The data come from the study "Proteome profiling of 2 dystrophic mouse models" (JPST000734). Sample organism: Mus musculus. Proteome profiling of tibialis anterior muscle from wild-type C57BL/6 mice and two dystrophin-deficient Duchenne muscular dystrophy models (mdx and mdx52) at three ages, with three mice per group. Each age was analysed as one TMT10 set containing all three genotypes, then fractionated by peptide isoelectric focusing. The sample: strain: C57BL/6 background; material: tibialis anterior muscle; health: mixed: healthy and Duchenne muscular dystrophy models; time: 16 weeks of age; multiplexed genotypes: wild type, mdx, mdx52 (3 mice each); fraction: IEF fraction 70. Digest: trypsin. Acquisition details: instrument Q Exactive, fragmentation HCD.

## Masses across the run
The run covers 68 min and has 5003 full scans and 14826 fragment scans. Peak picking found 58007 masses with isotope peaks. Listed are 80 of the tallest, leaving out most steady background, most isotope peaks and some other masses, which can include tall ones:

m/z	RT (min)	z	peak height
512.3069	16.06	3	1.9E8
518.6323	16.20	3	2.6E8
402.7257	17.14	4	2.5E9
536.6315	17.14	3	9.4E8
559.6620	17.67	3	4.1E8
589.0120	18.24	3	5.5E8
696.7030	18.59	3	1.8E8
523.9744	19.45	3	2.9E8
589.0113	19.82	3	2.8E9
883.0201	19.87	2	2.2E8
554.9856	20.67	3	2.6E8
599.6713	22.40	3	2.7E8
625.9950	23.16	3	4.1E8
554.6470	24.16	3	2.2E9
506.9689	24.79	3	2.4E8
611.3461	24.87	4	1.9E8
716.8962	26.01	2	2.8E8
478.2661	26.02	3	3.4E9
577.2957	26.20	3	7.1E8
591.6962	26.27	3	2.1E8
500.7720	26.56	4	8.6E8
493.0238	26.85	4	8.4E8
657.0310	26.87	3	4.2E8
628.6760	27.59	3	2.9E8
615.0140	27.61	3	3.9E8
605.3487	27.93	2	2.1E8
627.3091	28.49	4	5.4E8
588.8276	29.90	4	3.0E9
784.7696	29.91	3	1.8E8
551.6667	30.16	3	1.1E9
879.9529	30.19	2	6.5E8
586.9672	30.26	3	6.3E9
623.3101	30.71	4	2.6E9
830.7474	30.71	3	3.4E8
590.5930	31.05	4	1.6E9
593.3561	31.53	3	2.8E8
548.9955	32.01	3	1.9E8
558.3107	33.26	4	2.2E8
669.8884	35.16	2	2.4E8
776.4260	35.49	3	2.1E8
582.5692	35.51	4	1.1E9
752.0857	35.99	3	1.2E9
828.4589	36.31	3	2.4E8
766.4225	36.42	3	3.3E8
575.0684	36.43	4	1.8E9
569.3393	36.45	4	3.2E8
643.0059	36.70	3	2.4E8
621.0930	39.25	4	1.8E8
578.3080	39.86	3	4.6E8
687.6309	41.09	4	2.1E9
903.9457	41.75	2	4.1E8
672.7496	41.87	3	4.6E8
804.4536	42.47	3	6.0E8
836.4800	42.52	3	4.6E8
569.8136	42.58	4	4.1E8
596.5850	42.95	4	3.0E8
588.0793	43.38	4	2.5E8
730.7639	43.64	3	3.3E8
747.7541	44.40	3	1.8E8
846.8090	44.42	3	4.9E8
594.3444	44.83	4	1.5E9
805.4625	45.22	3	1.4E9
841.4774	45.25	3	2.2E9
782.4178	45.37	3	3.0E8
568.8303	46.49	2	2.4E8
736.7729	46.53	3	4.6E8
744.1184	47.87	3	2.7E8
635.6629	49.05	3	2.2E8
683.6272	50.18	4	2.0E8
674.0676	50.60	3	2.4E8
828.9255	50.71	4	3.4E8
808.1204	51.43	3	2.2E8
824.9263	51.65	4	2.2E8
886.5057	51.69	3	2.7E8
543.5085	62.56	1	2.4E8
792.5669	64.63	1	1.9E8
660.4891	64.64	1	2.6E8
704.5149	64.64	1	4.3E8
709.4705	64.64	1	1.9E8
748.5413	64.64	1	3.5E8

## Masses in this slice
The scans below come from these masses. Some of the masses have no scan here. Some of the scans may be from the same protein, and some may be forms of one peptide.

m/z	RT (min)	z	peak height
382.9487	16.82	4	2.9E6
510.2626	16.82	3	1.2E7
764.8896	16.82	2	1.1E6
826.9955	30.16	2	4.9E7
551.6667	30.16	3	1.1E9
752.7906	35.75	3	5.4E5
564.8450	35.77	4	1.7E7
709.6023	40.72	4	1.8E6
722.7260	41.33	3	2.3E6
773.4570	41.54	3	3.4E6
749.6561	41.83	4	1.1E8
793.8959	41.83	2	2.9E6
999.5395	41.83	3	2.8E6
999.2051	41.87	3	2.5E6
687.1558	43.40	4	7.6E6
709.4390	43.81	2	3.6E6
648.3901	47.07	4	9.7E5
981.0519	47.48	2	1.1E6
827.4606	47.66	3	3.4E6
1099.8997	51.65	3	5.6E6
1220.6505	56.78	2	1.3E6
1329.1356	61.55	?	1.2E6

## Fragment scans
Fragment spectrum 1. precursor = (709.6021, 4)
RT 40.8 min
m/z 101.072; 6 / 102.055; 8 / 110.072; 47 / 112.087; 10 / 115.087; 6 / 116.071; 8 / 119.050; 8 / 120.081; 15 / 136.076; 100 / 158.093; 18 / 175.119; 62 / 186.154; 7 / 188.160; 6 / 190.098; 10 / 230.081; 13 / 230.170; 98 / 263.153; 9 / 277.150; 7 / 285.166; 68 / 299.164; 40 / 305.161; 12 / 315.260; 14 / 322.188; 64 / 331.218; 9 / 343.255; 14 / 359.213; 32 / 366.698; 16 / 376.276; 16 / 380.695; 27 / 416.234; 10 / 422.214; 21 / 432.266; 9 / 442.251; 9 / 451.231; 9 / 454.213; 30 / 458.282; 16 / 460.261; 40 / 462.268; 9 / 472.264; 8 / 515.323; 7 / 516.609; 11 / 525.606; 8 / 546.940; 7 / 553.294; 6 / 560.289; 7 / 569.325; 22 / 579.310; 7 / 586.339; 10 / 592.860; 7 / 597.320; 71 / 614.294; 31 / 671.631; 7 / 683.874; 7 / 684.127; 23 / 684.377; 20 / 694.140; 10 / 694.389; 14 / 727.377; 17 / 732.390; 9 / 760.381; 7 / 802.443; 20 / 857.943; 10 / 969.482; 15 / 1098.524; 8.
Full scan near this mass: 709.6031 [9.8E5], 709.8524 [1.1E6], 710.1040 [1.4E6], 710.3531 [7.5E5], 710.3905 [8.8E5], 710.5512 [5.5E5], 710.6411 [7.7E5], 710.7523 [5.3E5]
ID: (+229.16)-ETHYM(+15.99)VDK(+229.16)C(+57.02)VENQIYEFR
Confidence in the match: 0.99
Runners-up: -
Annotation:
m/z 101.072; 6 <imm Q> / 102.055; 8 <imm E> / 110.072; 47 <imm H> / 112.087; 10 <imm R-17> / 115.087; 6 <?> / 116.071; 8 <?> / 119.050; 8 <?> / 120.081; 15 <imm F> / 136.076; 100 <imm Y> / 158.093; 18 <y1-17> / 175.119; 62 <y1> / 186.154; 7 <?> / 188.160; 6 <?> / 190.098; 10 <?> / 230.081; 13 <?> / 230.170; 98 <cleaved tag> / 263.153; 9 <?> / 277.150; 7 <?> / 285.166; 68 <?> / 299.164; 40 <b3(2+)> / 305.161; 12 <y2-17> / 315.260; 14 <?> / 322.188; 64 <y2> / 331.218; 9 <a1> / 343.255; 14 <?> / 359.213; 32 <b1> / 366.698; 16 <?> / 376.276; 16 <?> / 380.695; 27 <b4(2+)> / 416.234; 10 <?> / 422.214; 21 <?> / 432.266; 9 <a2> / 442.251; 9 <b2-18> / 451.231; 9 <y3> / 454.213; 30 <b5(2+)> / 458.282; 16 <?> / 460.261; 40 <b2> / 462.268; 9 <?> / 472.264; 8 <?> / 515.323; 7 <?> / 516.609; 11 <?> / 525.606; 8 <?> / 546.940; 7 <b9(3+)> / 553.294; 6 <?> / 560.289; 7 <?> / 569.325; 22 <a3> / 579.310; 7 <b3-18> / 586.339; 10 <?> / 592.860; 7 <?> / 597.320; 71 <b3> / 614.294; 31 <y4> / 671.631; 7 <?> / 683.874; 7 <?> / 684.127; 23 <?> / 684.377; 20 <?> / 694.140; 10 <?> / 694.389; 14 <?> / 727.377; 17 <y5> / 732.390; 9 <a4> / 760.381; 7 <b4> / 802.443; 20 <?> / 857.943; 10 <y11(2+)> / 969.482; 15 <y7> / 1098.524; 8 <y8>.

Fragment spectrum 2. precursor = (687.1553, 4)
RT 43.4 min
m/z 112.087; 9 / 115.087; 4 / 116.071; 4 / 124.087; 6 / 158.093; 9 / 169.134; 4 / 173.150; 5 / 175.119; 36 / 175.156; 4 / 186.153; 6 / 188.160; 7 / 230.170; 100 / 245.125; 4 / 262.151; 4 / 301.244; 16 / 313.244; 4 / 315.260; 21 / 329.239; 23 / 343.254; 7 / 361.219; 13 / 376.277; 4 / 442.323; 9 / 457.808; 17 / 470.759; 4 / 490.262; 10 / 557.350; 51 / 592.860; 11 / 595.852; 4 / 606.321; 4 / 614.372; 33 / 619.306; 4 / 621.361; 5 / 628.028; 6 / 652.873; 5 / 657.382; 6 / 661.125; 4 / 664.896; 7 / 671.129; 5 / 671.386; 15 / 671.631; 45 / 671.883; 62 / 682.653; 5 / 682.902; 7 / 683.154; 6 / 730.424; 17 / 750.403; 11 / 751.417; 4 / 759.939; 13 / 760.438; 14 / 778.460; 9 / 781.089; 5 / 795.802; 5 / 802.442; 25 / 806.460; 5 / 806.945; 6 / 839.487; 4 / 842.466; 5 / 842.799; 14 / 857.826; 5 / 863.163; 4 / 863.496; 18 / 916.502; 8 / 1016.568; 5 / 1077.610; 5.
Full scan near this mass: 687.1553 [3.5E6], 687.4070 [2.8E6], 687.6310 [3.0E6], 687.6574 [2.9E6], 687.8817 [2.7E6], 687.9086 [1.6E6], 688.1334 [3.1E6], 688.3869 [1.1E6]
ID: (+229.16)-VIDK(+229.16)PTDTLNITK(+229.16)EEVSR
Confidence in the match: 0.99
Runners-up: -
Annotation:
m/z 112.087; 9 <imm R-17> / 115.087; 4 <?> / 116.071; 4 <?> / 124.087; 6 <?> / 158.093; 9 <y1-17> / 169.134; 4 <?> / 173.150; 5 <?> / 175.119; 36 <y1> / 175.156; 4 <?> / 186.153; 6 <?> / 188.160; 7 <?> / 230.170; 100 <cleaved tag> / 245.125; 4 <y2-17> / 262.151; 4 <y2> / 301.244; 16 <a1> / 313.244; 4 <?> / 315.260; 21 <?> / 329.239; 23 <b1> / 343.254; 7 <?> / 361.219; 13 <y3> / 376.277; 4 <?> / 442.323; 9 <b2> / 457.808; 17 <b4(2+)> / 470.759; 4 <?> / 490.262; 10 <y4> / 557.350; 51 <b3> / 592.860; 11 <?> / 595.852; 4 <y8(2+)> / 606.321; 4 <?> / 614.372; 33 <b7(2+)> / 619.306; 4 <y5> / 621.361; 5 <?> / 628.028; 6 <?> / 652.873; 5 <y9(2+)> / 657.382; 6 <?> / 661.125; 4 <?> / 664.896; 7 <b8(2+)> / 671.129; 5 <?> / 671.386; 15 <?> / 671.631; 45 <?> / 671.883; 62 <?> / 682.653; 5 <parent-18(4+)> / 682.902; 7 <parent-17(4+)> / 683.154; 6 <parent-17(4+) iso1> / 730.424; 17 <y15(3+)> / 750.403; 11 <?> / 751.417; 4 <?> / 759.939; 13 <y11(2+)> / 760.438; 14 <y11(2+) iso1> / 778.460; 9 <b10(2+)> / 781.089; 5 <?> / 795.802; 5 <b15(3+)> / 802.442; 25 <?> / 806.460; 5 <y17(3+)> / 806.945; 6 <?> / 839.487; 4 <?> / 842.466; 5 <?> / 842.799; 14 <?> / 857.826; 5 <b17(3+)> / 863.163; 4 <?> / 863.496; 18 <?> / 916.502; 8 <y14(2+)> / 1016.568; 5 <?> / 1077.610; 5 <y7>.

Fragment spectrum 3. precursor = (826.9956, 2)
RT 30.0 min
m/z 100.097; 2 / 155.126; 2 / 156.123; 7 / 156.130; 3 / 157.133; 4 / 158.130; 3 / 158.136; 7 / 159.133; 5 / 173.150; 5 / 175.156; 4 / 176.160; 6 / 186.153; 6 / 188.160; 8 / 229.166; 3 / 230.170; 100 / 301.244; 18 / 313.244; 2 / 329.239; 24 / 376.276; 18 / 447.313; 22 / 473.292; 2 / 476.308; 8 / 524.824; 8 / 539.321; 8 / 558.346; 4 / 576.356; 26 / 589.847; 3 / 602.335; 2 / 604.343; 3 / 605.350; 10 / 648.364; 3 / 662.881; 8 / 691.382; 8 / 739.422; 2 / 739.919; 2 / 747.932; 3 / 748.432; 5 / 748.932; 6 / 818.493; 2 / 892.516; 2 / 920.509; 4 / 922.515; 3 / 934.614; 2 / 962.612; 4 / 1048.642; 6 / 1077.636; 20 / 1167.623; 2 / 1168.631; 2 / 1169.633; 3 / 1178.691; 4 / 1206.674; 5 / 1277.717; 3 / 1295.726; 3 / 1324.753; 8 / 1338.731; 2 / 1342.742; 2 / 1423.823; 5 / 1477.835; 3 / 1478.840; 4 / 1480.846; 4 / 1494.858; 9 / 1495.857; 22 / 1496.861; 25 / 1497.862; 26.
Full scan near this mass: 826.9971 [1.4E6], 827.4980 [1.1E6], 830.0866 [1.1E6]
ID: (+229.16)-VFEK(+229.16)DEAK(+229.16)
Confidence in the match: 0.99
Runners-up: -
Annotation:
m/z 100.097; 2 <?> / 155.126; 2 <?> / 156.123; 7 <?> / 156.130; 3 <?> / 157.133; 4 <?> / 158.130; 3 <?> / 158.136; 7 <?> / 159.133; 5 <?> / 173.150; 5 <?> / 175.156; 4 <?> / 176.160; 6 <?> / 186.153; 6 <?> / 188.160; 8 <?> / 229.166; 3 <?> / 230.170; 100 <cleaved tag> / 301.244; 18 <a1> / 313.244; 2 <?> / 329.239; 24 <b1> / 376.276; 18 <y1> / 447.313; 22 <y2> / 473.292; 2 <b4-17(2+)> / 476.308; 8 <b2> / 524.824; 8 <y5(2+)> / 539.321; 8 <b5(2+)> / 558.346; 4 <y3-18> / 576.356; 26 <y3> / 589.847; 3 <?> / 602.335; 2 <EK(+229.16)D internal> / 604.343; 3 <?> / 605.350; 10 <b3> / 648.364; 3 <?> / 662.881; 8 <y7(2+)> / 691.382; 8 <y4> / 739.422; 2 <?> / 739.919; 2 <?> / 747.932; 3 <?> / 748.432; 5 <?> / 748.932; 6 <?> / 818.493; 2 <?> / 892.516; 2 <?> / 920.509; 4 <?> / 922.515; 3 <?> / 934.614; 2 <a4> / 962.612; 4 <b4> / 1048.642; 6 <y5> / 1077.636; 20 <b5> / 1167.623; 2 <?> / 1168.631; 2 <?> / 1169.633; 3 <?> / 1178.691; 4 <a6> / 1206.674; 5 <b6> / 1277.717; 3 <b7> / 1295.726; 3 <?> / 1324.753; 8 <y7> / 1338.731; 2 <?> / 1342.742; 2 <?> / 1423.823; 5 <?> / 1477.835; 3 <?> / 1478.840; 4 <?> / 1480.846; 4 <?> / 1494.858; 9 <?> / 1495.857; 22 <?> / 1496.861; 25 <?> / 1497.862; 26 <?>.

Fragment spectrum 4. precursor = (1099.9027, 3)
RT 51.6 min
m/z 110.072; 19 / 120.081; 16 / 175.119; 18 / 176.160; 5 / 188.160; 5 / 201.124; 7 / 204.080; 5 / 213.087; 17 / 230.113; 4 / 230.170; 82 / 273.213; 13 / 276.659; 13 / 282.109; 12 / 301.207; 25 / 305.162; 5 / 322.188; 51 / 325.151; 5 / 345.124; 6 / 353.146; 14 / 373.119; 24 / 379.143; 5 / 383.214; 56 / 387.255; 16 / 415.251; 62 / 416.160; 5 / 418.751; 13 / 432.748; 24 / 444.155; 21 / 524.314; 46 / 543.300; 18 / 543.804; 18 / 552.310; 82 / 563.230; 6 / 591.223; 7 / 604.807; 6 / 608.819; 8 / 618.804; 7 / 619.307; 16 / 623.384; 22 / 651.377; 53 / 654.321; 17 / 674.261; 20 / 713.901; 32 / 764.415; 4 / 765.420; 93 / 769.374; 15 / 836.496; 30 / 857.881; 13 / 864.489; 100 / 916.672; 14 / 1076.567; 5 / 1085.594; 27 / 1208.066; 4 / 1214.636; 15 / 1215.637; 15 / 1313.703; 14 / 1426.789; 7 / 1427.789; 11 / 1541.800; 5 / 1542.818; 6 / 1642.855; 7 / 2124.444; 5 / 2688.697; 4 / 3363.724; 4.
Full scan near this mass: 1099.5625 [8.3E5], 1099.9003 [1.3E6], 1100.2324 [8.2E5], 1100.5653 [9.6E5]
ID: (+229.16)-ANHVNVPDC(+57.02)AFTVTDLVEGGK(+229.16)YEFR selected as M+1
Confidence in the match: 0.99
Runners-up: -
Annotation:
m/z 110.072; 19 <imm H> / 120.081; 16 <imm F> / 175.119; 18 <y1> / 176.160; 5 <?> / 188.160; 5 <?> / 201.124; 7 <TV internal> / 204.080; 5 <?> / 213.087; 17 <PD internal> / 230.113; 4 <?> / 230.170; 82 <cleaved tag> / 273.213; 13 <a1> / 276.659; 13 <b3(2+)> / 282.109; 12 <?> / 301.207; 25 <b1> / 305.162; 5 <y2-17> / 322.188; 51 <y2> / 325.151; 5 <?> / 345.124; 6 <?> / 353.146; 14 <?> / 373.119; 24 <PDC(+57.02) internal> / 379.143; 5 <C(+57.02)AF internal> / 383.214; 56 <b5(2+)> / 387.255; 16 <a2> / 415.251; 62 <b2> / 416.160; 5 <?> / 418.751; 13 <?> / 432.748; 24 <b6(2+)> / 444.155; 21 <PDC(+57.02)A internal> / 524.314; 46 <a3> / 543.300; 18 <y7(2+)> / 543.804; 18 <y7(2+) iso1> / 552.310; 82 <b3> / 563.230; 6 <?> / 591.223; 7 <PDC(+57.02)AF internal> / 604.807; 6 <?> / 608.819; 8 <?> / 618.804; 7 <b9(2+)> / 619.307; 16 <b9(2+) iso1> / 623.384; 22 <a4> / 651.377; 53 <b4> / 654.321; 17 <b10(2+)> / 674.261; 20 <?> / 713.901; 32 <y10(2+)> / 764.415; 4 <?> / 765.420; 93 <b5> / 769.374; 15 <b12-18(2+)> / 836.496; 30 <a6> / 857.881; 13 <?> / 864.489; 100 <b6> / 916.672; 14 <?> / 1076.567; 5 <b8> / 1085.594; 27 <y7> / 1208.066; 4 <?> / 1214.636; 15 <y8> / 1215.637; 15 <y8 iso1> / 1313.703; 14 <y9> / 1426.789; 7 <y10> / 1427.789; 11 <y10 iso1> / 1541.800; 5 <?> / 1542.818; 6 <?> / 1642.855; 7 <y12> / 2124.444; 5 <?> / 2688.697; 4 <?> / 3363.724; 4 <?>.

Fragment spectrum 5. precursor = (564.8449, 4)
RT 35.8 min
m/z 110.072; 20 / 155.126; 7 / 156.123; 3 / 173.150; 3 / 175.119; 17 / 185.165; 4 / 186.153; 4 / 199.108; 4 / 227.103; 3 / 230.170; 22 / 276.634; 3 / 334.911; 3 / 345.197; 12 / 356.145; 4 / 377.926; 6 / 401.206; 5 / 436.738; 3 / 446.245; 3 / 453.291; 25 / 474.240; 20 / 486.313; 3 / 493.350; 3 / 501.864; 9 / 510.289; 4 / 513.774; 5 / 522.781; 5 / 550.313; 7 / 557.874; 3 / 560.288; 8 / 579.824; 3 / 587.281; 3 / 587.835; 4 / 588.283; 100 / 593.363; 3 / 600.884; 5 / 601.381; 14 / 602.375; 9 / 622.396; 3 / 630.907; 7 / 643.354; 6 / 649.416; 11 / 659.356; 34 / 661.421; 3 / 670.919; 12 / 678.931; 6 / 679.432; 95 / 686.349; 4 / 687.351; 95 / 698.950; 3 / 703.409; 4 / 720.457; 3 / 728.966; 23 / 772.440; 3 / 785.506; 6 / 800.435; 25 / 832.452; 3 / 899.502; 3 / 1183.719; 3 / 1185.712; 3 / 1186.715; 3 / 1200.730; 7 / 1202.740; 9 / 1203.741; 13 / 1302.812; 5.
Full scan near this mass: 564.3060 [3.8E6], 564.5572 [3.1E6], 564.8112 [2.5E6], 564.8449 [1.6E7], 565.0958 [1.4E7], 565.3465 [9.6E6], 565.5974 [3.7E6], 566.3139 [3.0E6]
ID: (+229.16)-DENVIVPEEIK(+229.16)K(+229.16)R
Confidence in the match: 0.99
Runners-up: -
Annotation:
m/z 110.072; 20 <?> / 155.126; 7 <?> / 156.123; 3 <?> / 173.150; 3 <?> / 175.119; 17 <y1> / 185.165; 4 <?> / 186.153; 4 <?> / 199.108; 4 <PE-28 internal> / 227.103; 3 <PE internal> / 230.170; 22 <cleaved tag> / 276.634; 3 <?> / 334.911; 3 <y4(3+)> / 345.197; 12 <b1> / 356.145; 4 <PEE internal> / 377.926; 6 <y5(3+)> / 401.206; 5 <?> / 436.738; 3 <?> / 446.245; 3 <a2> / 453.291; 25 <y7(3+)> / 474.240; 20 <b2> / 486.313; 3 <y8(3+)> / 493.350; 3 <y4-17(2+)> / 501.864; 9 <y4(2+)> / 510.289; 4 <?> / 513.774; 5 <?> / 522.781; 5 <?> / 550.313; 7 <?> / 557.874; 3 <y5-17(2+)> / 560.288; 8 <a3> / 579.824; 3 <?> / 587.281; 3 <?> / 587.835; 4 <?> / 588.283; 100 <b3> / 593.363; 3 <?> / 600.884; 5 <?> / 601.381; 14 <?> / 602.375; 9 <?> / 622.396; 3 <y6-17(2+)> / 630.907; 7 <y6(2+)> / 643.354; 6 <?> / 649.416; 11 <?> / 659.356; 34 <a4> / 661.421; 3 <?> / 670.919; 12 <y7-17(2+)> / 678.931; 6 <?> / 679.432; 95 <y7(2+)> / 686.349; 4 <?> / 687.351; 95 <b4> / 698.950; 3 <?> / 703.409; 4 <?> / 720.457; 3 <y8-17(2+)> / 728.966; 23 <y8(2+)> / 772.440; 3 <a5> / 785.506; 6 <y9(2+)> / 800.435; 25 <b5> / 832.452; 3 <?> / 899.502; 3 <b6> / 1183.719; 3 <?> / 1185.712; 3 <?> / 1186.715; 3 <?> / 1200.730; 7 <?> / 1202.740; 9 <?> / 1203.741; 13 <?> / 1302.812; 5 <?>.

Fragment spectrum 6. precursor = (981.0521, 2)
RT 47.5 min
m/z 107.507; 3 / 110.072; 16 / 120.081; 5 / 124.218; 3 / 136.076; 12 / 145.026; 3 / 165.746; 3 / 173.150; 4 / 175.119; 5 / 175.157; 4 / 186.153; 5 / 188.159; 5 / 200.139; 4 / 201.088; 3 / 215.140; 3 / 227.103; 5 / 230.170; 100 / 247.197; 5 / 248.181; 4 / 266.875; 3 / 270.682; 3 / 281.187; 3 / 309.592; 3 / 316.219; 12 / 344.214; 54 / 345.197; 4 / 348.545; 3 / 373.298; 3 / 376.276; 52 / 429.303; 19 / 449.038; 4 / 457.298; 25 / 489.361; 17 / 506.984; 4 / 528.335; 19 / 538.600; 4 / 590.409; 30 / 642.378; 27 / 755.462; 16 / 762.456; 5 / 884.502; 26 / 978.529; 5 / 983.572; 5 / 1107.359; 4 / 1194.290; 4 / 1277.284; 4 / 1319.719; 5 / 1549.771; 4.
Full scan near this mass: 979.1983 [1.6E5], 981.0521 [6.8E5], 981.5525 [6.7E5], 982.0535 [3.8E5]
ID: (+229.16)-NLANLEVSEGDTIK(+229.16)
Confidence in the match: 0.99
Runners-up: -
Annotation:
m/z 107.507; 3 <?> / 110.072; 16 <?> / 120.081; 5 <?> / 124.218; 3 <?> / 136.076; 12 <?> / 145.026; 3 <?> / 165.746; 3 <?> / 173.150; 4 <?> / 175.119; 5 <?> / 175.157; 4 <?> / 186.153; 5 <?> / 188.159; 5 <?> / 200.139; 4 <?> / 201.088; 3 <?> / 215.140; 3 <TI internal> / 227.103; 5 <?> / 230.170; 100 <cleaved tag> / 247.197; 5 <?> / 248.181; 4 <?> / 266.875; 3 <?> / 270.682; 3 <?> / 281.187; 3 <?> / 309.592; 3 <?> / 316.219; 12 <a1> / 344.214; 54 <b1> / 345.197; 4 <?> / 348.545; 3 <?> / 373.298; 3 <?> / 376.276; 52 <y1> / 429.303; 19 <a2> / 449.038; 4 <?> / 457.298; 25 <b2> / 489.361; 17 <y2> / 506.984; 4 <?> / 528.335; 19 <b3> / 538.600; 4 <?> / 590.409; 30 <y3> / 642.378; 27 <b4> / 755.462; 16 <b5> / 762.456; 5 <y5> / 884.502; 26 <b6> / 978.529; 5 <y7> / 983.572; 5 <b7> / 1107.359; 4 <?> / 1194.290; 4 <?> / 1277.284; 4 <?> / 1319.719; 5 <y10> / 1549.771; 4 <?>.

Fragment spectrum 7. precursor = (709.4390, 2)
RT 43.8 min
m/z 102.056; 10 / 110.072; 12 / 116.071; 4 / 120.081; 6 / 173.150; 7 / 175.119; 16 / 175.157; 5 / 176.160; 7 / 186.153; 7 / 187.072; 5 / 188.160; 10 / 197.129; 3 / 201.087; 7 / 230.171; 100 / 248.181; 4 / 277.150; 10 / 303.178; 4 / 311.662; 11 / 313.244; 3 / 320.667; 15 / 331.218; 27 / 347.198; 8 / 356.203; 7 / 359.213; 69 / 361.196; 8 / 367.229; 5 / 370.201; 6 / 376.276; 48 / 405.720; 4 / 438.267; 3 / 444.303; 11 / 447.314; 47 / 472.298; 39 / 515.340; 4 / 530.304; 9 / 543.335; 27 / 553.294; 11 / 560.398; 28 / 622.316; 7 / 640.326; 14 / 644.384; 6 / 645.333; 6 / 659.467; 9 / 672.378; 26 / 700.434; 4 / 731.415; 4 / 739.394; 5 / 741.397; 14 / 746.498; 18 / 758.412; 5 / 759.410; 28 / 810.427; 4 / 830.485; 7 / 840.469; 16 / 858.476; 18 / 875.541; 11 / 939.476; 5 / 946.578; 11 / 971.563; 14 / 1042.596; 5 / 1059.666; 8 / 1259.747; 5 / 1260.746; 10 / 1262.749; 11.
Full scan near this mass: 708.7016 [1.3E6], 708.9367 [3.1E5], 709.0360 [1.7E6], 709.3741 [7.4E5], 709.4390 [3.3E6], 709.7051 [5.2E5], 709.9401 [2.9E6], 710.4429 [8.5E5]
ID: (+229.16)-ELAESVIAK(+229.16)
Confidence in the match: 0.99
Runners-up: -
Annotation:
m/z 102.056; 10 <imm E> / 110.072; 12 <?> / 116.071; 4 <?> / 120.081; 6 <?> / 173.150; 7 <?> / 175.119; 16 <?> / 175.157; 5 <?> / 176.160; 7 <?> / 186.153; 7 <?> / 187.072; 5 <?> / 188.160; 10 <?> / 197.129; 3 <?> / 201.087; 7 <AE internal> / 230.171; 100 <cleaved tag> / 248.181; 4 <?> / 277.150; 10 <?> / 303.178; 4 <?> / 311.662; 11 <?> / 313.244; 3 <?> / 320.667; 15 <?> / 331.218; 27 <a1> / 347.198; 8 <?> / 356.203; 7 <?> / 359.213; 69 <b1> / 361.196; 8 <?> / 367.229; 5 <?> / 370.201; 6 <?> / 376.276; 48 <y1> / 405.720; 4 <?> / 438.267; 3 <?> / 444.303; 11 <a2> / 447.314; 47 <y2> / 472.298; 39 <b2> / 515.340; 4 <a3> / 530.304; 9 <?> / 543.335; 27 <b3> / 553.294; 11 <?> / 560.398; 28 <y3> / 622.316; 7 <?> / 640.326; 14 <?> / 644.384; 6 <a4> / 645.333; 6 <?> / 659.467; 9 <y4> / 672.378; 26 <b4> / 700.434; 4 <parent-18(2+)> / 731.415; 4 <a5> / 739.394; 5 <?> / 741.397; 14 <b5-18> / 746.498; 18 <y5> / 758.412; 5 <?> / 759.410; 28 <b5> / 810.427; 4 <?> / 830.485; 7 <a6> / 840.469; 16 <b6-18> / 858.476; 18 <b6> / 875.541; 11 <y6> / 939.476; 5 <?> / 946.578; 11 <y7> / 971.563; 14 <b7> / 1042.596; 5 <b8> / 1059.666; 8 <y8> / 1259.747; 5 <?> / 1260.746; 10 <?> / 1262.749; 11 <?>.
Likely co-fragmented peptide: (+229.16)-HADSVAELGEQIDNLQR (3+, m/z 708.70): y1 175.119, y2 303.178, b2 438.267, y4 530.304, b3 553.294, b4 640.326, y5 645.333, b5 739.394, y6 758.412, b6 810.427, b7 939.476

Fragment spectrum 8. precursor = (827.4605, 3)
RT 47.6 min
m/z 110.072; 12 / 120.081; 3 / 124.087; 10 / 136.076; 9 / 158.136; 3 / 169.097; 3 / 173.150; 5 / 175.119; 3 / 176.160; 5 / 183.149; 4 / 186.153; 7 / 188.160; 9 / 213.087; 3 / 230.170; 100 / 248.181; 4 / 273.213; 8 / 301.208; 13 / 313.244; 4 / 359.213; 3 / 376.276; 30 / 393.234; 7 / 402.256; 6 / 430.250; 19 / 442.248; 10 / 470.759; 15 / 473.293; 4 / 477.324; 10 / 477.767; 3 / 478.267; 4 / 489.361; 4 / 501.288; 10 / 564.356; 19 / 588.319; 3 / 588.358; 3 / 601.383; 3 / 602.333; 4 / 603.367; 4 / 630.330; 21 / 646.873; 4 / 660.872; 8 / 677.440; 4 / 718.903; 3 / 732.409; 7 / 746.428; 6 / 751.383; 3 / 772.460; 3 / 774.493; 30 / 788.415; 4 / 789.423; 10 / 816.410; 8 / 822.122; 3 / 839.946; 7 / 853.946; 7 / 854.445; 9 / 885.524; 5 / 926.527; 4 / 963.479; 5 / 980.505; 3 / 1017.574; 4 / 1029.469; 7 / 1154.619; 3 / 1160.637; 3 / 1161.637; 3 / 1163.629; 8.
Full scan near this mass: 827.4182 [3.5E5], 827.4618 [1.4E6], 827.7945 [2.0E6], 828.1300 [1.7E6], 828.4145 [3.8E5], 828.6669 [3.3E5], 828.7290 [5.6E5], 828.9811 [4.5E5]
ID: (+229.16)-AEAEWFK(+229.16)E(+14.02)NEPLSTK(+229.16)
Confidence in the match: 0.90
Runners-up: -
Annotation:
m/z 110.072; 12 <?> / 120.081; 3 <imm F> / 124.087; 10 <?> / 136.076; 9 <?> / 158.136; 3 <?> / 169.097; 3 <?> / 173.150; 5 <?> / 175.119; 3 <?> / 176.160; 5 <?> / 183.149; 4 <?> / 186.153; 7 <?> / 188.160; 9 <?> / 213.087; 3 <?> / 230.170; 100 <cleaved tag> / 248.181; 4 <?> / 273.213; 8 <a1> / 301.208; 13 <b1> / 313.244; 4 <?> / 359.213; 3 <?> / 376.276; 30 <y1> / 393.234; 7 <?> / 402.256; 6 <a2> / 430.250; 19 <b2> / 442.248; 10 <?> / 470.759; 15 <?> / 473.293; 4 <a3> / 477.324; 10 <y2> / 477.767; 3 <?> / 478.267; 4 <?> / 489.361; 4 <?> / 501.288; 10 <b3> / 564.356; 19 <y3> / 588.319; 3 <?> / 588.358; 3 <?> / 601.383; 3 <?> / 602.333; 4 <a4> / 603.367; 4 <?> / 630.330; 21 <b4> / 646.873; 4 <?> / 660.872; 8 <b7(2+)> / 677.440; 4 <y4> / 718.903; 3 <?> / 732.409; 7 <?> / 746.428; 6 <?> / 751.383; 3 <?> / 772.460; 3 <?> / 774.493; 30 <y5> / 788.415; 4 <a5> / 789.423; 10 <b9(2+)> / 816.410; 8 <b5> / 822.122; 3 <?> / 839.946; 7 <?> / 853.946; 7 <b10(2+)> / 854.445; 9 <b10(2+) iso1> / 885.524; 5 <y6-18> / 926.527; 4 <?> / 963.479; 5 <b6> / 980.505; 3 <?> / 1017.574; 4 <y7> / 1029.469; 7 <?> / 1154.619; 3 <?> / 1160.637; 3 <y8> / 1161.637; 3 <y8 iso1> / 1163.629; 8 <?>.

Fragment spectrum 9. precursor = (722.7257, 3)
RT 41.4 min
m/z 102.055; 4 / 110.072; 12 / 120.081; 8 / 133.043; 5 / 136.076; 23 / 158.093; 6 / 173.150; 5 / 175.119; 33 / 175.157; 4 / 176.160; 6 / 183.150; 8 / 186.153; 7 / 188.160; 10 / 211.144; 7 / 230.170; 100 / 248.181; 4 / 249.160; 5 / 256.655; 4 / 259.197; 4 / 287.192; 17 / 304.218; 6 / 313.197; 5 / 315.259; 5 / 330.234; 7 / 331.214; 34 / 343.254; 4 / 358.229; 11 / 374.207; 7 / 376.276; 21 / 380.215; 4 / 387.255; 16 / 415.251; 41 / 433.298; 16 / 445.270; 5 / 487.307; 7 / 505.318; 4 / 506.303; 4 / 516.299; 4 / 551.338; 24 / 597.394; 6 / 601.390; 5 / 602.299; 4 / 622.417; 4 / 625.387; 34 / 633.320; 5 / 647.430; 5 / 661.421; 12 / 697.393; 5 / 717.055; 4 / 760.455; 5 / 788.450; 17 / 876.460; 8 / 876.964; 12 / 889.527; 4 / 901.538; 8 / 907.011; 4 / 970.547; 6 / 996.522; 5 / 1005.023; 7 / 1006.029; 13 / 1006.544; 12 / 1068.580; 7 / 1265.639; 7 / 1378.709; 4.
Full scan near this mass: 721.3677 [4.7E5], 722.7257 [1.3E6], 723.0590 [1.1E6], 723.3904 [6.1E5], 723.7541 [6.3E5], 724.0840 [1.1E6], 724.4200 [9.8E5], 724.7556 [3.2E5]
ID: (+229.16)-GQPLYLSC(+57.02)ELN(+0.98)K(+229.16)ER
Confidence in the match: 0.99
Runners-up: -
Annotation:
m/z 102.055; 4 <imm E> / 110.072; 12 <?> / 120.081; 8 <?> / 133.043; 5 <imm C(cam)> / 136.076; 23 <imm Y> / 158.093; 6 <y1-17> / 173.150; 5 <?> / 175.119; 33 <y1> / 175.157; 4 <?> / 176.160; 6 <?> / 183.150; 8 <PL-28 internal> / 186.153; 7 <?> / 188.160; 10 <?> / 211.144; 7 <PL internal> / 230.170; 100 <cleaved tag> / 248.181; 4 <?> / 249.160; 5 <?> / 256.655; 4 <?> / 259.197; 4 <a1> / 287.192; 17 <b1> / 304.218; 6 <?> / 313.197; 5 <?> / 315.259; 5 <?> / 330.234; 7 <?> / 331.214; 34 <y3(2+)> / 343.254; 4 <?> / 358.229; 11 <?> / 374.207; 7 <PLY internal> / 376.276; 21 <?> / 380.215; 4 <y4-17(2+)> / 387.255; 16 <a2> / 415.251; 41 <b2> / 433.298; 16 <?> / 445.270; 5 <y5(2+)> / 487.307; 7 <K(+229.16)E internal> / 505.318; 4 <?> / 506.303; 4 <?> / 516.299; 4 <?> / 551.338; 24 <?> / 597.394; 6 <a4> / 601.390; 5 <?> / 602.299; 4 <?> / 622.417; 4 <?> / 625.387; 34 <b4> / 633.320; 5 <y8(2+)> / 647.430; 5 <?> / 661.421; 12 <y3> / 697.393; 5 <?> / 717.055; 4 <parent-17(3+)> / 760.455; 5 <a5> / 788.450; 17 <b5> / 876.460; 8 <y12(2+)> / 876.964; 12 <y12(2+) iso1> / 889.527; 4 <y5> / 901.538; 8 <b6> / 907.011; 4 <?> / 970.547; 6 <b7-18> / 996.522; 5 <b13(2+)> / 1005.023; 7 <?> / 1006.029; 13 <?> / 1006.544; 12 <?> / 1068.580; 7 <?> / 1265.639; 7 <y8> / 1378.709; 4 <y9>.

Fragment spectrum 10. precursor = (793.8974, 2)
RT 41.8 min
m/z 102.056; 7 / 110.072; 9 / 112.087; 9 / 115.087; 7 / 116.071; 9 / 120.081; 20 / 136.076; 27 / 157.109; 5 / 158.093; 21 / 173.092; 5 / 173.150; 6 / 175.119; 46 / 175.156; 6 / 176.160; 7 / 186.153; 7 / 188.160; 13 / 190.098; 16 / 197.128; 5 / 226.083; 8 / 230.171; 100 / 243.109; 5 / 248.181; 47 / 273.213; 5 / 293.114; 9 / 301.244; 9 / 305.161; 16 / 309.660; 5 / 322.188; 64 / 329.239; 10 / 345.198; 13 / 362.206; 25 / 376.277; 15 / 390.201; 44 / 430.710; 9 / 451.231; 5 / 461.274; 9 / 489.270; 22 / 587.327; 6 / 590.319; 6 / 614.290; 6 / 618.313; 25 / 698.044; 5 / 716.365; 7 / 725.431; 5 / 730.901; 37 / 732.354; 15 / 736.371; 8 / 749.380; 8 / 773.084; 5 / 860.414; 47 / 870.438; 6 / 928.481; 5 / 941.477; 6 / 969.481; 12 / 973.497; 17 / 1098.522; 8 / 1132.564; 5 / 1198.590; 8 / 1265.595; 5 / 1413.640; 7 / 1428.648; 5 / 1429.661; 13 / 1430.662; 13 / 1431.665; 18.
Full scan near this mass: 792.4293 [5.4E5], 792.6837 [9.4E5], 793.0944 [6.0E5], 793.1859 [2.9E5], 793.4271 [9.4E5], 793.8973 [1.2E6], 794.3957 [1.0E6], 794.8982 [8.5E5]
Against scan 1, this peptide measures about 1248.60 Da lighter. Recurring here: that scan's y1, y2, y3, y4, y7 and y8.
ID: (+229.16)-C(+57.02)VENQIYEFR
Confidence in the match: 0.99
Runners-up: -
Annotation:
m/z 102.056; 7 <imm E> / 110.072; 9 <?> / 112.087; 9 <imm R-17> / 115.087; 7 <?> / 116.071; 9 <?> / 120.081; 20 <imm F> / 136.076; 27 <imm Y> / 157.109; 5 <y1-18> / 158.093; 21 <y1-17> / 173.092; 5 <?> / 173.150; 6 <?> / 175.119; 46 <y1> / 175.156; 6 <?> / 176.160; 7 <?> / 186.153; 7 <?> / 188.160; 13 <?> / 190.098; 16 <?> / 197.128; 5 <?> / 226.083; 8 <?> / 230.171; 100 <cleaved tag> / 243.109; 5 <NQ internal> / 248.181; 47 <?> / 273.213; 5 <?> / 293.114; 9 <YE internal> / 301.244; 9 <?> / 305.161; 16 <y2-17> / 309.660; 5 <?> / 322.188; 64 <y2> / 329.239; 10 <?> / 345.198; 13 <?> / 362.206; 25 <a1> / 376.277; 15 <?> / 390.201; 44 <b1> / 430.710; 9 <?> / 451.231; 5 <y3> / 461.274; 9 <a2> / 489.270; 22 <b2> / 587.327; 6 <?> / 590.319; 6 <a3> / 614.290; 6 <y4> / 618.313; 25 <b3> / 698.044; 5 <?> / 716.365; 7 <?> / 725.431; 5 <?> / 730.901; 37 <?> / 732.354; 15 <b4> / 736.371; 8 <?> / 749.380; 8 <?> / 773.084; 5 <?> / 860.414; 47 <b5> / 870.438; 6 <?> / 928.481; 5 <?> / 941.477; 6 <?> / 969.481; 12 <y7> / 973.497; 17 <b6> / 1098.522; 8 <y8> / 1132.564; 5 <?> / 1198.590; 8 <?> / 1265.595; 5 <b8> / 1413.640; 7 <?> / 1428.648; 5 <?> / 1429.661; 13 <?> / 1430.662; 13 <?> / 1431.665; 18 <?>.

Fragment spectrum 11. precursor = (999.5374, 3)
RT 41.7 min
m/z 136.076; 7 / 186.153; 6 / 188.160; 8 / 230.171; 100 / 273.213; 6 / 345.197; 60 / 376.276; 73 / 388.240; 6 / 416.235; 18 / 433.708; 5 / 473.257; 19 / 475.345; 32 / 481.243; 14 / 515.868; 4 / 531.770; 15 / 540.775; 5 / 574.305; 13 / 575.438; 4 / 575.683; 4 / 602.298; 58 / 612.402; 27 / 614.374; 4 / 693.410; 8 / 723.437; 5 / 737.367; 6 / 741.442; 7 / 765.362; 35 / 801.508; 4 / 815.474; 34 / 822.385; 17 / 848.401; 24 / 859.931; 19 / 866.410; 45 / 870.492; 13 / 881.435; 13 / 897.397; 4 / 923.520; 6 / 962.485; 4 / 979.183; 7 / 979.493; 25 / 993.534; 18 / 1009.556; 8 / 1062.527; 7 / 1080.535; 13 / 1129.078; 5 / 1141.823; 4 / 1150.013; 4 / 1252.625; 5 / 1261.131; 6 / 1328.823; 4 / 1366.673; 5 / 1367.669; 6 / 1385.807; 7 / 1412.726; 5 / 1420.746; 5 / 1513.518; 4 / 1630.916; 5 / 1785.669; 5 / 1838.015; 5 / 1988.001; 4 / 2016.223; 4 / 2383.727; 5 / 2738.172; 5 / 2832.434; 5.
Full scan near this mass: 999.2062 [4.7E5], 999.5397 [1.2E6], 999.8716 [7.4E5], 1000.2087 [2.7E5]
ID: (+229.16)-DAGEYTITATNPFGTK(+229.16)EEHVK(+229.16) selected as M+1
Confidence in the match: 0.50
Runners-up: (+229.16)-DAGEYTITATN(+0.98)PFGTK(+229.16)EEHVK(+229.16) - 0.40
Annotation, taking the likeliest candidate:
m/z 136.076; 7 <imm Y> / 186.153; 6 <?> / 188.160; 8 <?> / 230.171; 100 <cleaved tag> / 273.213; 6 <?> / 345.197; 60 <b1> / 376.276; 73 <y1> / 388.240; 6 <a2> / 416.235; 18 <b2> / 433.708; 5 <?> / 473.257; 19 <b3> / 475.345; 32 <y2> / 481.243; 14 <?> / 515.868; 4 <?> / 531.770; 15 <?> / 540.775; 5 <?> / 574.305; 13 <a4> / 575.438; 4 <?> / 575.683; 4 <?> / 602.298; 58 <b4> / 612.402; 27 <y3> / 614.374; 4 <y6(2+)> / 693.410; 8 <y8(2+)> / 723.437; 5 <y4-18> / 737.367; 6 <a5> / 741.442; 7 <y4> / 765.362; 35 <b5> / 801.508; 4 <?> / 815.474; 34 <y10(2+)> / 822.385; 17 <?> / 848.401; 24 <b6-18> / 859.931; 19 <?> / 866.410; 45 <b6> / 870.492; 13 <y5> / 881.435; 13 <?> / 897.397; 4 <?> / 923.520; 6 <?> / 962.485; 4 <?> / 979.183; 7 <?> / 979.493; 25 <b7> / 993.534; 18 <parent-17(3+)> / 1009.556; 8 <?> / 1062.527; 7 <b8-18> / 1080.535; 13 <b8> / 1129.078; 5 <?> / 1141.823; 4 <?> / 1150.013; 4 <?> / 1252.625; 5 <b10> / 1261.131; 6 <b19(2+)> / 1328.823; 4 <?> / 1366.673; 5 <b11> / 1367.669; 6 <b11 iso1> / 1385.807; 7 <y8> / 1412.726; 5 <?> / 1420.746; 5 <?> / 1513.518; 4 <?> / 1630.916; 5 <?> / 1785.669; 5 <?> / 1838.015; 5 <?> / 1988.001; 4 <?> / 2016.223; 4 <?> / 2383.727; 5 <?> / 2738.172; 5 <?> / 2832.434; 5 <?>.

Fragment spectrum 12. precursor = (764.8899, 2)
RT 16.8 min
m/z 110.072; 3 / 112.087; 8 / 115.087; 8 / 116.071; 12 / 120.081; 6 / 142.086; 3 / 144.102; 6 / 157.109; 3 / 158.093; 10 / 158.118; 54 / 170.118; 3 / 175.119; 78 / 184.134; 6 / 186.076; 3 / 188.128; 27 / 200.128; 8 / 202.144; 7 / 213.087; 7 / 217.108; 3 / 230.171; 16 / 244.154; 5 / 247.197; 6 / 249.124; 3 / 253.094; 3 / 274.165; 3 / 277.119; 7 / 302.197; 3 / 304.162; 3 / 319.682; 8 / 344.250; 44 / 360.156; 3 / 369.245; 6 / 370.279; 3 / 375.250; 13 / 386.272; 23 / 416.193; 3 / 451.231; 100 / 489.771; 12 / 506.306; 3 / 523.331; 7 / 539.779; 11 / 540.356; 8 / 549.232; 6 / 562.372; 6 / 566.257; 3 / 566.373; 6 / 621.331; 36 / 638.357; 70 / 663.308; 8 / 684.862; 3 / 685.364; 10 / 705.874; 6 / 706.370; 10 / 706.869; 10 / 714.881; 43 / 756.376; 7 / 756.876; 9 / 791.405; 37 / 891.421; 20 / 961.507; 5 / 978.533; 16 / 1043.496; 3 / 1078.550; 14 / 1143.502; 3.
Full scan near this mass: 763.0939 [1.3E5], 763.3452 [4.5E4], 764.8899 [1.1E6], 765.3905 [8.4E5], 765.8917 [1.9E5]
ID: (+229.16)-RHDK(+100.02)PDFER
Confidence in the match: 0.90
Runners-up: -
Annotation:
m/z 110.072; 3 <imm H> / 112.087; 8 <imm R-17> / 115.087; 8 <?> / 116.071; 12 <?> / 120.081; 6 <imm F> / 142.086; 3 <?> / 144.102; 6 <?> / 157.109; 3 <y1-18> / 158.093; 10 <y1-17> / 158.118; 54 <?> / 170.118; 3 <?> / 175.119; 78 <y1> / 184.134; 6 <?> / 186.076; 3 <?> / 188.128; 27 <?> / 200.128; 8 <?> / 202.144; 7 <?> / 213.087; 7 <PD internal> / 217.108; 3 <?> / 230.171; 16 <cleaved tag> / 244.154; 5 <?> / 247.197; 6 <?> / 249.124; 3 <FE-28 internal> / 253.094; 3 <HD internal> / 274.165; 3 <?> / 277.119; 7 <FE internal> / 302.197; 3 <?> / 304.162; 3 <y2> / 319.682; 8 <?> / 344.250; 44 <?> / 360.156; 3 <PDF internal> / 369.245; 6 <?> / 370.279; 3 <?> / 375.250; 13 <?> / 386.272; 23 <b1> / 416.193; 3 <?> / 451.231; 100 <y3> / 489.771; 12 <?> / 506.306; 3 <b2-17> / 523.331; 7 <b2> / 539.779; 11 <b6(2+)> / 540.356; 8 <?> / 549.232; 6 <y4-17> / 562.372; 6 <?> / 566.257; 3 <y4> / 566.373; 6 <?> / 621.331; 36 <b3-17> / 638.357; 70 <b3> / 663.308; 8 <y5> / 684.862; 3 <?> / 685.364; 10 <?> / 705.874; 6 <?> / 706.370; 10 <?> / 706.869; 10 <?> / 714.881; 43 <?> / 756.376; 7 <parent-17(2+)> / 756.876; 9 <parent-17(2+) iso1> / 791.405; 37 <?> / 891.421; 20 <y6> / 961.507; 5 <?> / 978.533; 16 <?> / 1043.496; 3 <?> / 1078.550; 14 <b6> / 1143.502; 3 <y8>.

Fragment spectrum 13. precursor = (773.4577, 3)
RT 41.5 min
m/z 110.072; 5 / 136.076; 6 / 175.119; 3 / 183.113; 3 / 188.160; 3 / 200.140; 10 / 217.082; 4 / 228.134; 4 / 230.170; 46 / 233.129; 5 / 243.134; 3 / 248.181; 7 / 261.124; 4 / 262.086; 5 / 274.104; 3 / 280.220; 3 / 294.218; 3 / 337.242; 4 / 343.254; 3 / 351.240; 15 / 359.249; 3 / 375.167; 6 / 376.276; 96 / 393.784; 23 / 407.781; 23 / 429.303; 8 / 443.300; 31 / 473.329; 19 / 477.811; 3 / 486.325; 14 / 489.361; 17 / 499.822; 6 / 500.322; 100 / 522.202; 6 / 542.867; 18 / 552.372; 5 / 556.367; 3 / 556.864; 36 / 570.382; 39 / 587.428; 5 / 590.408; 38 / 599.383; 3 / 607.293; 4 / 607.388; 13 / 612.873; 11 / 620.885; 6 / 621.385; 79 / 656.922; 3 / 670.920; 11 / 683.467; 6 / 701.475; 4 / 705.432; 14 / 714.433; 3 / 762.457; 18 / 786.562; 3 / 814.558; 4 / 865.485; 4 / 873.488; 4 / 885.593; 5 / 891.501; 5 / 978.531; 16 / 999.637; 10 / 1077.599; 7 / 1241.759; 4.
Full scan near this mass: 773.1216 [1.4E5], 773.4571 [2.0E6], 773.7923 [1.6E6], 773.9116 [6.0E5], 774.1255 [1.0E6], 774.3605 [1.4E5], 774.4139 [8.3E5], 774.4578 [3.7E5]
Against scan 6, this peptide measures about 357.26 Da heavier. Recurring here: scan 6's y1, y2, y3, y5 and y7. Moved by the same mass: scan 6's b1 to 701.475 (b2 here), b2 to 814.558 (b3 here), b3 to 885.593 (b4 here), b4 to 999.637 (b5 here), b6 to 1241.759 (b7 here).
ID: (+229.16)-K(+229.16)NLANLEVSEGDTIK(+229.16)
Confidence in the match: 0.99
Runners-up: -
Annotation:
m/z 110.072; 5 <?> / 136.076; 6 <?> / 175.119; 3 <?> / 183.113; 3 <?> / 188.160; 3 <?> / 200.140; 10 <NL-28 internal> / 217.082; 4 <SE internal> / 228.134; 4 <NL internal> / 230.170; 46 <cleaved tag> / 233.129; 5 <?> / 243.134; 3 <LE internal> / 248.181; 7 <?> / 261.124; 4 <?> / 262.086; 5 <?> / 274.104; 3 <SEG internal> / 280.220; 3 <?> / 294.218; 3 <b1(2+)> / 337.242; 4 <?> / 343.254; 3 <?> / 351.240; 15 <b2(2+)> / 359.249; 3 <y1-17> / 375.167; 6 <?> / 376.276; 96 <y1> / 393.784; 23 <?> / 407.781; 23 <b3(2+)> / 429.303; 8 <?> / 443.300; 31 <b4(2+)> / 473.329; 19 <?> / 477.811; 3 <?> / 486.325; 14 <?> / 489.361; 17 <y2> / 499.822; 6 <?> / 500.322; 100 <b5(2+)> / 522.202; 6 <?> / 542.867; 18 <?> / 552.372; 5 <?> / 556.367; 3 <?> / 556.864; 36 <b6(2+)> / 570.382; 39 <?> / 587.428; 5 <b1> / 590.408; 38 <y3> / 599.383; 3 <?> / 607.293; 4 <?> / 607.388; 13 <?> / 612.873; 11 <b7-17(2+)> / 620.885; 6 <?> / 621.385; 79 <b7(2+)> / 656.922; 3 <?> / 670.920; 11 <b8(2+)> / 683.467; 6 <b2-18> / 701.475; 4 <b2> / 705.432; 14 <y4> / 714.433; 3 <b9(2+)> / 762.457; 18 <y5> / 786.562; 3 <a3> / 814.558; 4 <b3> / 865.485; 4 <?> / 873.488; 4 <y6-18> / 885.593; 5 <b4> / 891.501; 5 <y6> / 978.531; 16 <y7> / 999.637; 10 <b5> / 1077.599; 7 <y8> / 1241.759; 4 <b7>.

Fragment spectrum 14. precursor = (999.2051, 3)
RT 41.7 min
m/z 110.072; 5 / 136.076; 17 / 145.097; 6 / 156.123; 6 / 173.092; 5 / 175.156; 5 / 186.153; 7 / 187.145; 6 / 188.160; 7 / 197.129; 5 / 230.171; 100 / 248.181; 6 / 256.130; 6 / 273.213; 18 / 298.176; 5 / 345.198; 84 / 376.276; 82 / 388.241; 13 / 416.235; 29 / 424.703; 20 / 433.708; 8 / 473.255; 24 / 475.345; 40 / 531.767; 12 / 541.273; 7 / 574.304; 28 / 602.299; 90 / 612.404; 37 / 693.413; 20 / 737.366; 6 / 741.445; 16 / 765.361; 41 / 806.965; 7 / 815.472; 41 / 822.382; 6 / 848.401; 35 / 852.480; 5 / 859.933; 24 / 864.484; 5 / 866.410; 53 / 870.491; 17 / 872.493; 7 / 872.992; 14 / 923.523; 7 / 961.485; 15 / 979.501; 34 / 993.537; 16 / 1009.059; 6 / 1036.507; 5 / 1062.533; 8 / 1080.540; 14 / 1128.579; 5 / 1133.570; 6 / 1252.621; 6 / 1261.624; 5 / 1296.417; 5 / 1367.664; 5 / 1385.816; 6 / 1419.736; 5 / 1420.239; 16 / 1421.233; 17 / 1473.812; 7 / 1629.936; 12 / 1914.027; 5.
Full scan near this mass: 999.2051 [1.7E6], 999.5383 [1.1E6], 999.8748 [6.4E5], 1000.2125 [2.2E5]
ID: (+229.16)-DAGEYTITATNPFGTK(+229.16)EEHVK(+229.16)
Confidence in the match: 0.99
Runners-up: -
Annotation:
m/z 110.072; 5 <imm H> / 136.076; 17 <imm Y> / 145.097; 6 <TA-28 internal> / 156.123; 6 <?> / 173.092; 5 <TA internal> / 175.156; 5 <?> / 186.153; 7 <?> / 187.145; 6 <?> / 188.160; 7 <?> / 197.129; 5 <?> / 230.171; 100 <cleaved tag> / 248.181; 6 <?> / 256.130; 6 <?> / 273.213; 18 <?> / 298.176; 5 <?> / 345.198; 84 <b1> / 376.276; 82 <y1> / 388.241; 13 <a2> / 416.235; 29 <b2> / 424.703; 20 <?> / 433.708; 8 <?> / 473.255; 24 <b3> / 475.345; 40 <y2> / 531.767; 12 <?> / 541.273; 7 <?> / 574.304; 28 <a4> / 602.299; 90 <b4> / 612.404; 37 <y3> / 693.413; 20 <y8(2+)> / 737.366; 6 <a5> / 741.445; 16 <y4> / 765.361; 41 <b5> / 806.965; 7 <y10-17(2+)> / 815.472; 41 <y10(2+)> / 822.382; 6 <?> / 848.401; 35 <b6-18> / 852.480; 5 <y5-18> / 859.933; 24 <?> / 864.484; 5 <?> / 866.410; 53 <b6> / 870.491; 17 <y5> / 872.493; 7 <y11(2+)> / 872.992; 14 <y11(2+) iso1> / 923.523; 7 <?> / 961.485; 15 <b7-18> / 979.501; 34 <b7> / 993.537; 16 <parent-17(3+)> / 1009.059; 6 <y14(2+)> / 1036.507; 5 <?> / 1062.533; 8 <b8-18> / 1080.540; 14 <b8> / 1128.579; 5 <?> / 1133.570; 6 <b9-18> / 1252.621; 6 <b10> / 1261.624; 5 <?> / 1296.417; 5 <?> / 1367.664; 5 <?> / 1385.816; 6 <y8> / 1419.736; 5 <?> / 1420.239; 16 <?> / 1421.233; 17 <?> / 1473.812; 7 <?> / 1629.936; 12 <y10> / 1914.027; 5 <?>.

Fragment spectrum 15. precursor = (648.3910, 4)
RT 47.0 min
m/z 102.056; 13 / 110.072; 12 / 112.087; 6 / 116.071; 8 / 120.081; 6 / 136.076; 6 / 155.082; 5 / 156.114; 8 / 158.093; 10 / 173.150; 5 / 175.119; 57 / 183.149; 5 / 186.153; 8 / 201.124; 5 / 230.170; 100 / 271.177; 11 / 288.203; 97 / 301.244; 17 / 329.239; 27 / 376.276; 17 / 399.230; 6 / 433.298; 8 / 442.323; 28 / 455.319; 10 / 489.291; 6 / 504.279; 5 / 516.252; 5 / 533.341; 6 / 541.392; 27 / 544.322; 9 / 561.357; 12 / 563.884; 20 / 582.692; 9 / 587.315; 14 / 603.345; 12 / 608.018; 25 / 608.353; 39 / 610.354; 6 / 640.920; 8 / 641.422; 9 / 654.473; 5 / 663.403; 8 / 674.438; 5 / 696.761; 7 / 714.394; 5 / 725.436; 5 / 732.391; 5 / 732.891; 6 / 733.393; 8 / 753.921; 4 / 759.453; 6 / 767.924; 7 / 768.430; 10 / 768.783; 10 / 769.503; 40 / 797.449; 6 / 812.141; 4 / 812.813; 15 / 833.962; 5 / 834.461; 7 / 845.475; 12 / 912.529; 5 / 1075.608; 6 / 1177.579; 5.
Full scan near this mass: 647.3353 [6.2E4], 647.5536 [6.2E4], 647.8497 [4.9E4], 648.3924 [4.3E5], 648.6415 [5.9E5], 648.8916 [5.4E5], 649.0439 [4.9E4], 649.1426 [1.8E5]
ID: (+229.16)-VLVLDK(+229.16)PGPPRDLEVSEIR
Confidence in the match: 0.99
Runners-up: -
Annotation:
m/z 102.056; 13 <imm E> / 110.072; 12 <?> / 112.087; 6 <imm R-17> / 116.071; 8 <?> / 120.081; 6 <?> / 136.076; 6 <?> / 155.082; 5 <PG internal> / 156.114; 8 <?> / 158.093; 10 <y1-17> / 173.150; 5 <?> / 175.119; 57 <y1> / 183.149; 5 <?> / 186.153; 8 <?> / 201.124; 5 <?> / 230.170; 100 <cleaved tag> / 271.177; 11 <y2-17> / 288.203; 97 <y2> / 301.244; 17 <a1> / 329.239; 27 <b1> / 376.276; 17 <?> / 399.230; 6 <?> / 433.298; 8 <?> / 442.323; 28 <b2> / 455.319; 10 <K(+229.16)P internal> / 489.291; 6 <?> / 504.279; 5 <y4> / 516.252; 5 <?> / 533.341; 6 <?> / 541.392; 27 <b3> / 544.322; 9 <?> / 561.357; 12 <?> / 563.884; 20 <b6(2+)> / 582.692; 9 <b12(3+)> / 587.315; 14 <?> / 603.345; 12 <y5> / 608.018; 25 <y14(3+)> / 608.353; 39 <y14(3+) iso1> / 610.354; 6 <?> / 640.920; 8 <b8(2+)> / 641.422; 9 <b8(2+) iso1> / 654.473; 5 <b4> / 663.403; 8 <b14(3+)> / 674.438; 5 <?> / 696.761; 7 <?> / 714.394; 5 <?> / 725.436; 5 <b16(3+)> / 732.391; 5 <y6> / 732.891; 6 <y13(2+)> / 733.393; 8 <y13(2+) iso1> / 753.921; 4 <?> / 759.453; 6 <?> / 767.924; 7 <?> / 768.430; 10 <?> / 768.783; 10 <?> / 769.503; 40 <b5> / 797.449; 6 <?> / 812.141; 4 <?> / 812.813; 15 <?> / 833.962; 5 <?> / 834.461; 7 <?> / 845.475; 12 <y7> / 912.529; 5 <?> / 1075.608; 6 <?> / 1177.579; 5 <?>.

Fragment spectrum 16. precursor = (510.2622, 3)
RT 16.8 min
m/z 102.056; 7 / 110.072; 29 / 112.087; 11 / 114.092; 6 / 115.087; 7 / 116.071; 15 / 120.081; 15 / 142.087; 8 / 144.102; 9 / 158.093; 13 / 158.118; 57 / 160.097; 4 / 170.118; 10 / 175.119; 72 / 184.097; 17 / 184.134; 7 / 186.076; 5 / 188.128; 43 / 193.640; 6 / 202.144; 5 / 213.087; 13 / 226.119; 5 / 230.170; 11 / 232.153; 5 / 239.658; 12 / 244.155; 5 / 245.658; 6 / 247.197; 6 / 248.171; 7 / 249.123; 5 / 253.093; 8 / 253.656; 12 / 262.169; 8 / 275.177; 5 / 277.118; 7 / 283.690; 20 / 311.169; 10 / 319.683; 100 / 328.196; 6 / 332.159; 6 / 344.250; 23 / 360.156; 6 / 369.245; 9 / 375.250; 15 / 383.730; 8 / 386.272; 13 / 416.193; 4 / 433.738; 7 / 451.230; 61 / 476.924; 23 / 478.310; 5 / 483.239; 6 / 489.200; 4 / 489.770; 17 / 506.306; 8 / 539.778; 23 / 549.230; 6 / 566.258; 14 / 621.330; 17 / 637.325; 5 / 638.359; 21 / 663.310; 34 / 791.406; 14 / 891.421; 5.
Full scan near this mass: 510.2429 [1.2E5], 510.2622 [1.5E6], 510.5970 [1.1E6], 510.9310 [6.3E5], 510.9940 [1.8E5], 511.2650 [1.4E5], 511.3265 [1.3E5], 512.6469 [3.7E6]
Same neutral mass as scan 12, in a different charge state and at about the same time. Shared peaks include scan 12's b1, b3, b6(2+), y1, y3, y4, y5 and y6.
ID: (+229.16)-RHDK(+100.02)PDFER
Confidence in the match: 0.90
Runners-up: -
Annotation:
m/z 102.056; 7 <imm E> / 110.072; 29 <imm H> / 112.087; 11 <imm R-17> / 114.092; 6 <?> / 115.087; 7 <?> / 116.071; 15 <?> / 120.081; 15 <imm F> / 142.087; 8 <?> / 144.102; 9 <?> / 158.093; 13 <y1-17> / 158.118; 57 <?> / 160.097; 4 <?> / 170.118; 10 <?> / 175.119; 72 <y1> / 184.097; 17 <?> / 184.134; 7 <?> / 186.076; 5 <?> / 188.128; 43 <?> / 193.640; 6 <b1(2+)> / 202.144; 5 <?> / 213.087; 13 <PD internal> / 226.119; 5 <y3(2+)> / 230.170; 11 <cleaved tag> / 232.153; 5 <?> / 239.658; 12 <?> / 244.155; 5 <?> / 245.658; 6 <?> / 247.197; 6 <?> / 248.171; 7 <?> / 249.123; 5 <FE-28 internal> / 253.093; 8 <HD internal> / 253.656; 12 <b2-17(2+)> / 262.169; 8 <b2(2+)> / 275.177; 5 <?> / 277.118; 7 <FE internal> / 283.690; 20 <?> / 311.169; 10 <b3-17(2+)> / 319.683; 100 <b3(2+)> / 328.196; 6 <?> / 332.159; 6 <y5(2+)> / 344.250; 23 <?> / 360.156; 6 <PDF internal> / 369.245; 9 <?> / 375.250; 15 <?> / 383.730; 8 <?> / 386.272; 13 <b1> / 416.193; 4 <?> / 433.738; 7 <b4(2+)> / 451.230; 61 <y3> / 476.924; 23 <?> / 478.310; 5 <?> / 483.239; 6 <?> / 489.200; 4 <PDFE internal> / 489.770; 17 <?> / 506.306; 8 <b2-17> / 539.778; 23 <b6(2+)> / 549.230; 6 <y4-17> / 566.258; 14 <y4> / 621.330; 17 <b3-17> / 637.325; 5 <?> / 638.359; 21 <b3> / 663.310; 34 <y5> / 791.406; 14 <?> / 891.421; 5 <y6>.

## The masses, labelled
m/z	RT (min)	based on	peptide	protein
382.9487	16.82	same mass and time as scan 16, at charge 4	(+229.16)-RHDK(+100.02)PDFER	Ttn
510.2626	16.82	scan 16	(+229.16)-RHDK(+100.02)PDFER	Ttn
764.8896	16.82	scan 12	(+229.16)-RHDK(+100.02)PDFER	Ttn
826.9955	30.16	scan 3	(+229.16)-VFEK(+229.16)DEAK(+229.16)	Ttn
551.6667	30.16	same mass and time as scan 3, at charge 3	(+229.16)-VFEK(+229.16)DEAK(+229.16)	Ttn
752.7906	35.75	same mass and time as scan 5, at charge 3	(+229.16)-DENVIVPEEIK(+229.16)K(+229.16)R	Ttn
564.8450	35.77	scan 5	(+229.16)-DENVIVPEEIK(+229.16)K(+229.16)R	Ttn
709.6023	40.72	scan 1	(+229.16)-ETHYM(+15.99)VDK(+229.16)C(+57.02)VENQIYEFR	Ttn
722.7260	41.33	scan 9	(+229.16)-GQPLYLSC(+57.02)ELN(+0.98)K(+229.16)ER	Ttn
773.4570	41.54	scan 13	(+229.16)-K(+229.16)NLANLEVSEGDTIK(+229.16)	Ttn
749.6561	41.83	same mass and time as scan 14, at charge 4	(+229.16)-DAGEYTITATNPFGTK(+229.16)EEHVK(+229.16)	Ttn
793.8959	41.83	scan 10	(+229.16)-C(+57.02)VENQIYEFR	Ttn
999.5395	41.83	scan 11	(+229.16)-DAGEYTITATNPFGTK(+229.16)EEHVK(+229.16) selected as M+1 (uncertain)	Ttn
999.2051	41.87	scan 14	(+229.16)-DAGEYTITATNPFGTK(+229.16)EEHVK(+229.16)	Ttn
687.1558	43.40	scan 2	(+229.16)-VIDK(+229.16)PTDTLNITK(+229.16)EEVSR	Ttn
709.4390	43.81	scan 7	(+229.16)-ELAESVIAK(+229.16)	Ttn
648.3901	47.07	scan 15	(+229.16)-VLVLDK(+229.16)PGPPRDLEVSEIR	Ttn
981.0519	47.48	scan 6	(+229.16)-NLANLEVSEGDTIK(+229.16)	Ttn
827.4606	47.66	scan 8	(+229.16)-AEAEWFK(+229.16)E(+14.02)NEPLSTK(+229.16)	Ttn
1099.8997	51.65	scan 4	(+229.16)-ANHVNVPDC(+57.02)AFTVTDLVEGGK(+229.16)YEFR selected as M+1	Ttn
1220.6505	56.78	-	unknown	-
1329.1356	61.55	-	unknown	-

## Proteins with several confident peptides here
- Scans 1, 2, 3, 4, 5, 6, 7, 8, 9, 10, 11, 12, 13, 14, 15 and 16: 14 peptides of Titin (Ttn, A2ASS6). These scans cover residues 13016-13029, 13640-13647, 14256-14270, 14818-14832, 16505-16517, 17124-17132, 17227-17244, 19093-19111, 19681-19689, 19946-19963, 22112-22136 and 22235-22255 of its 35213 residues.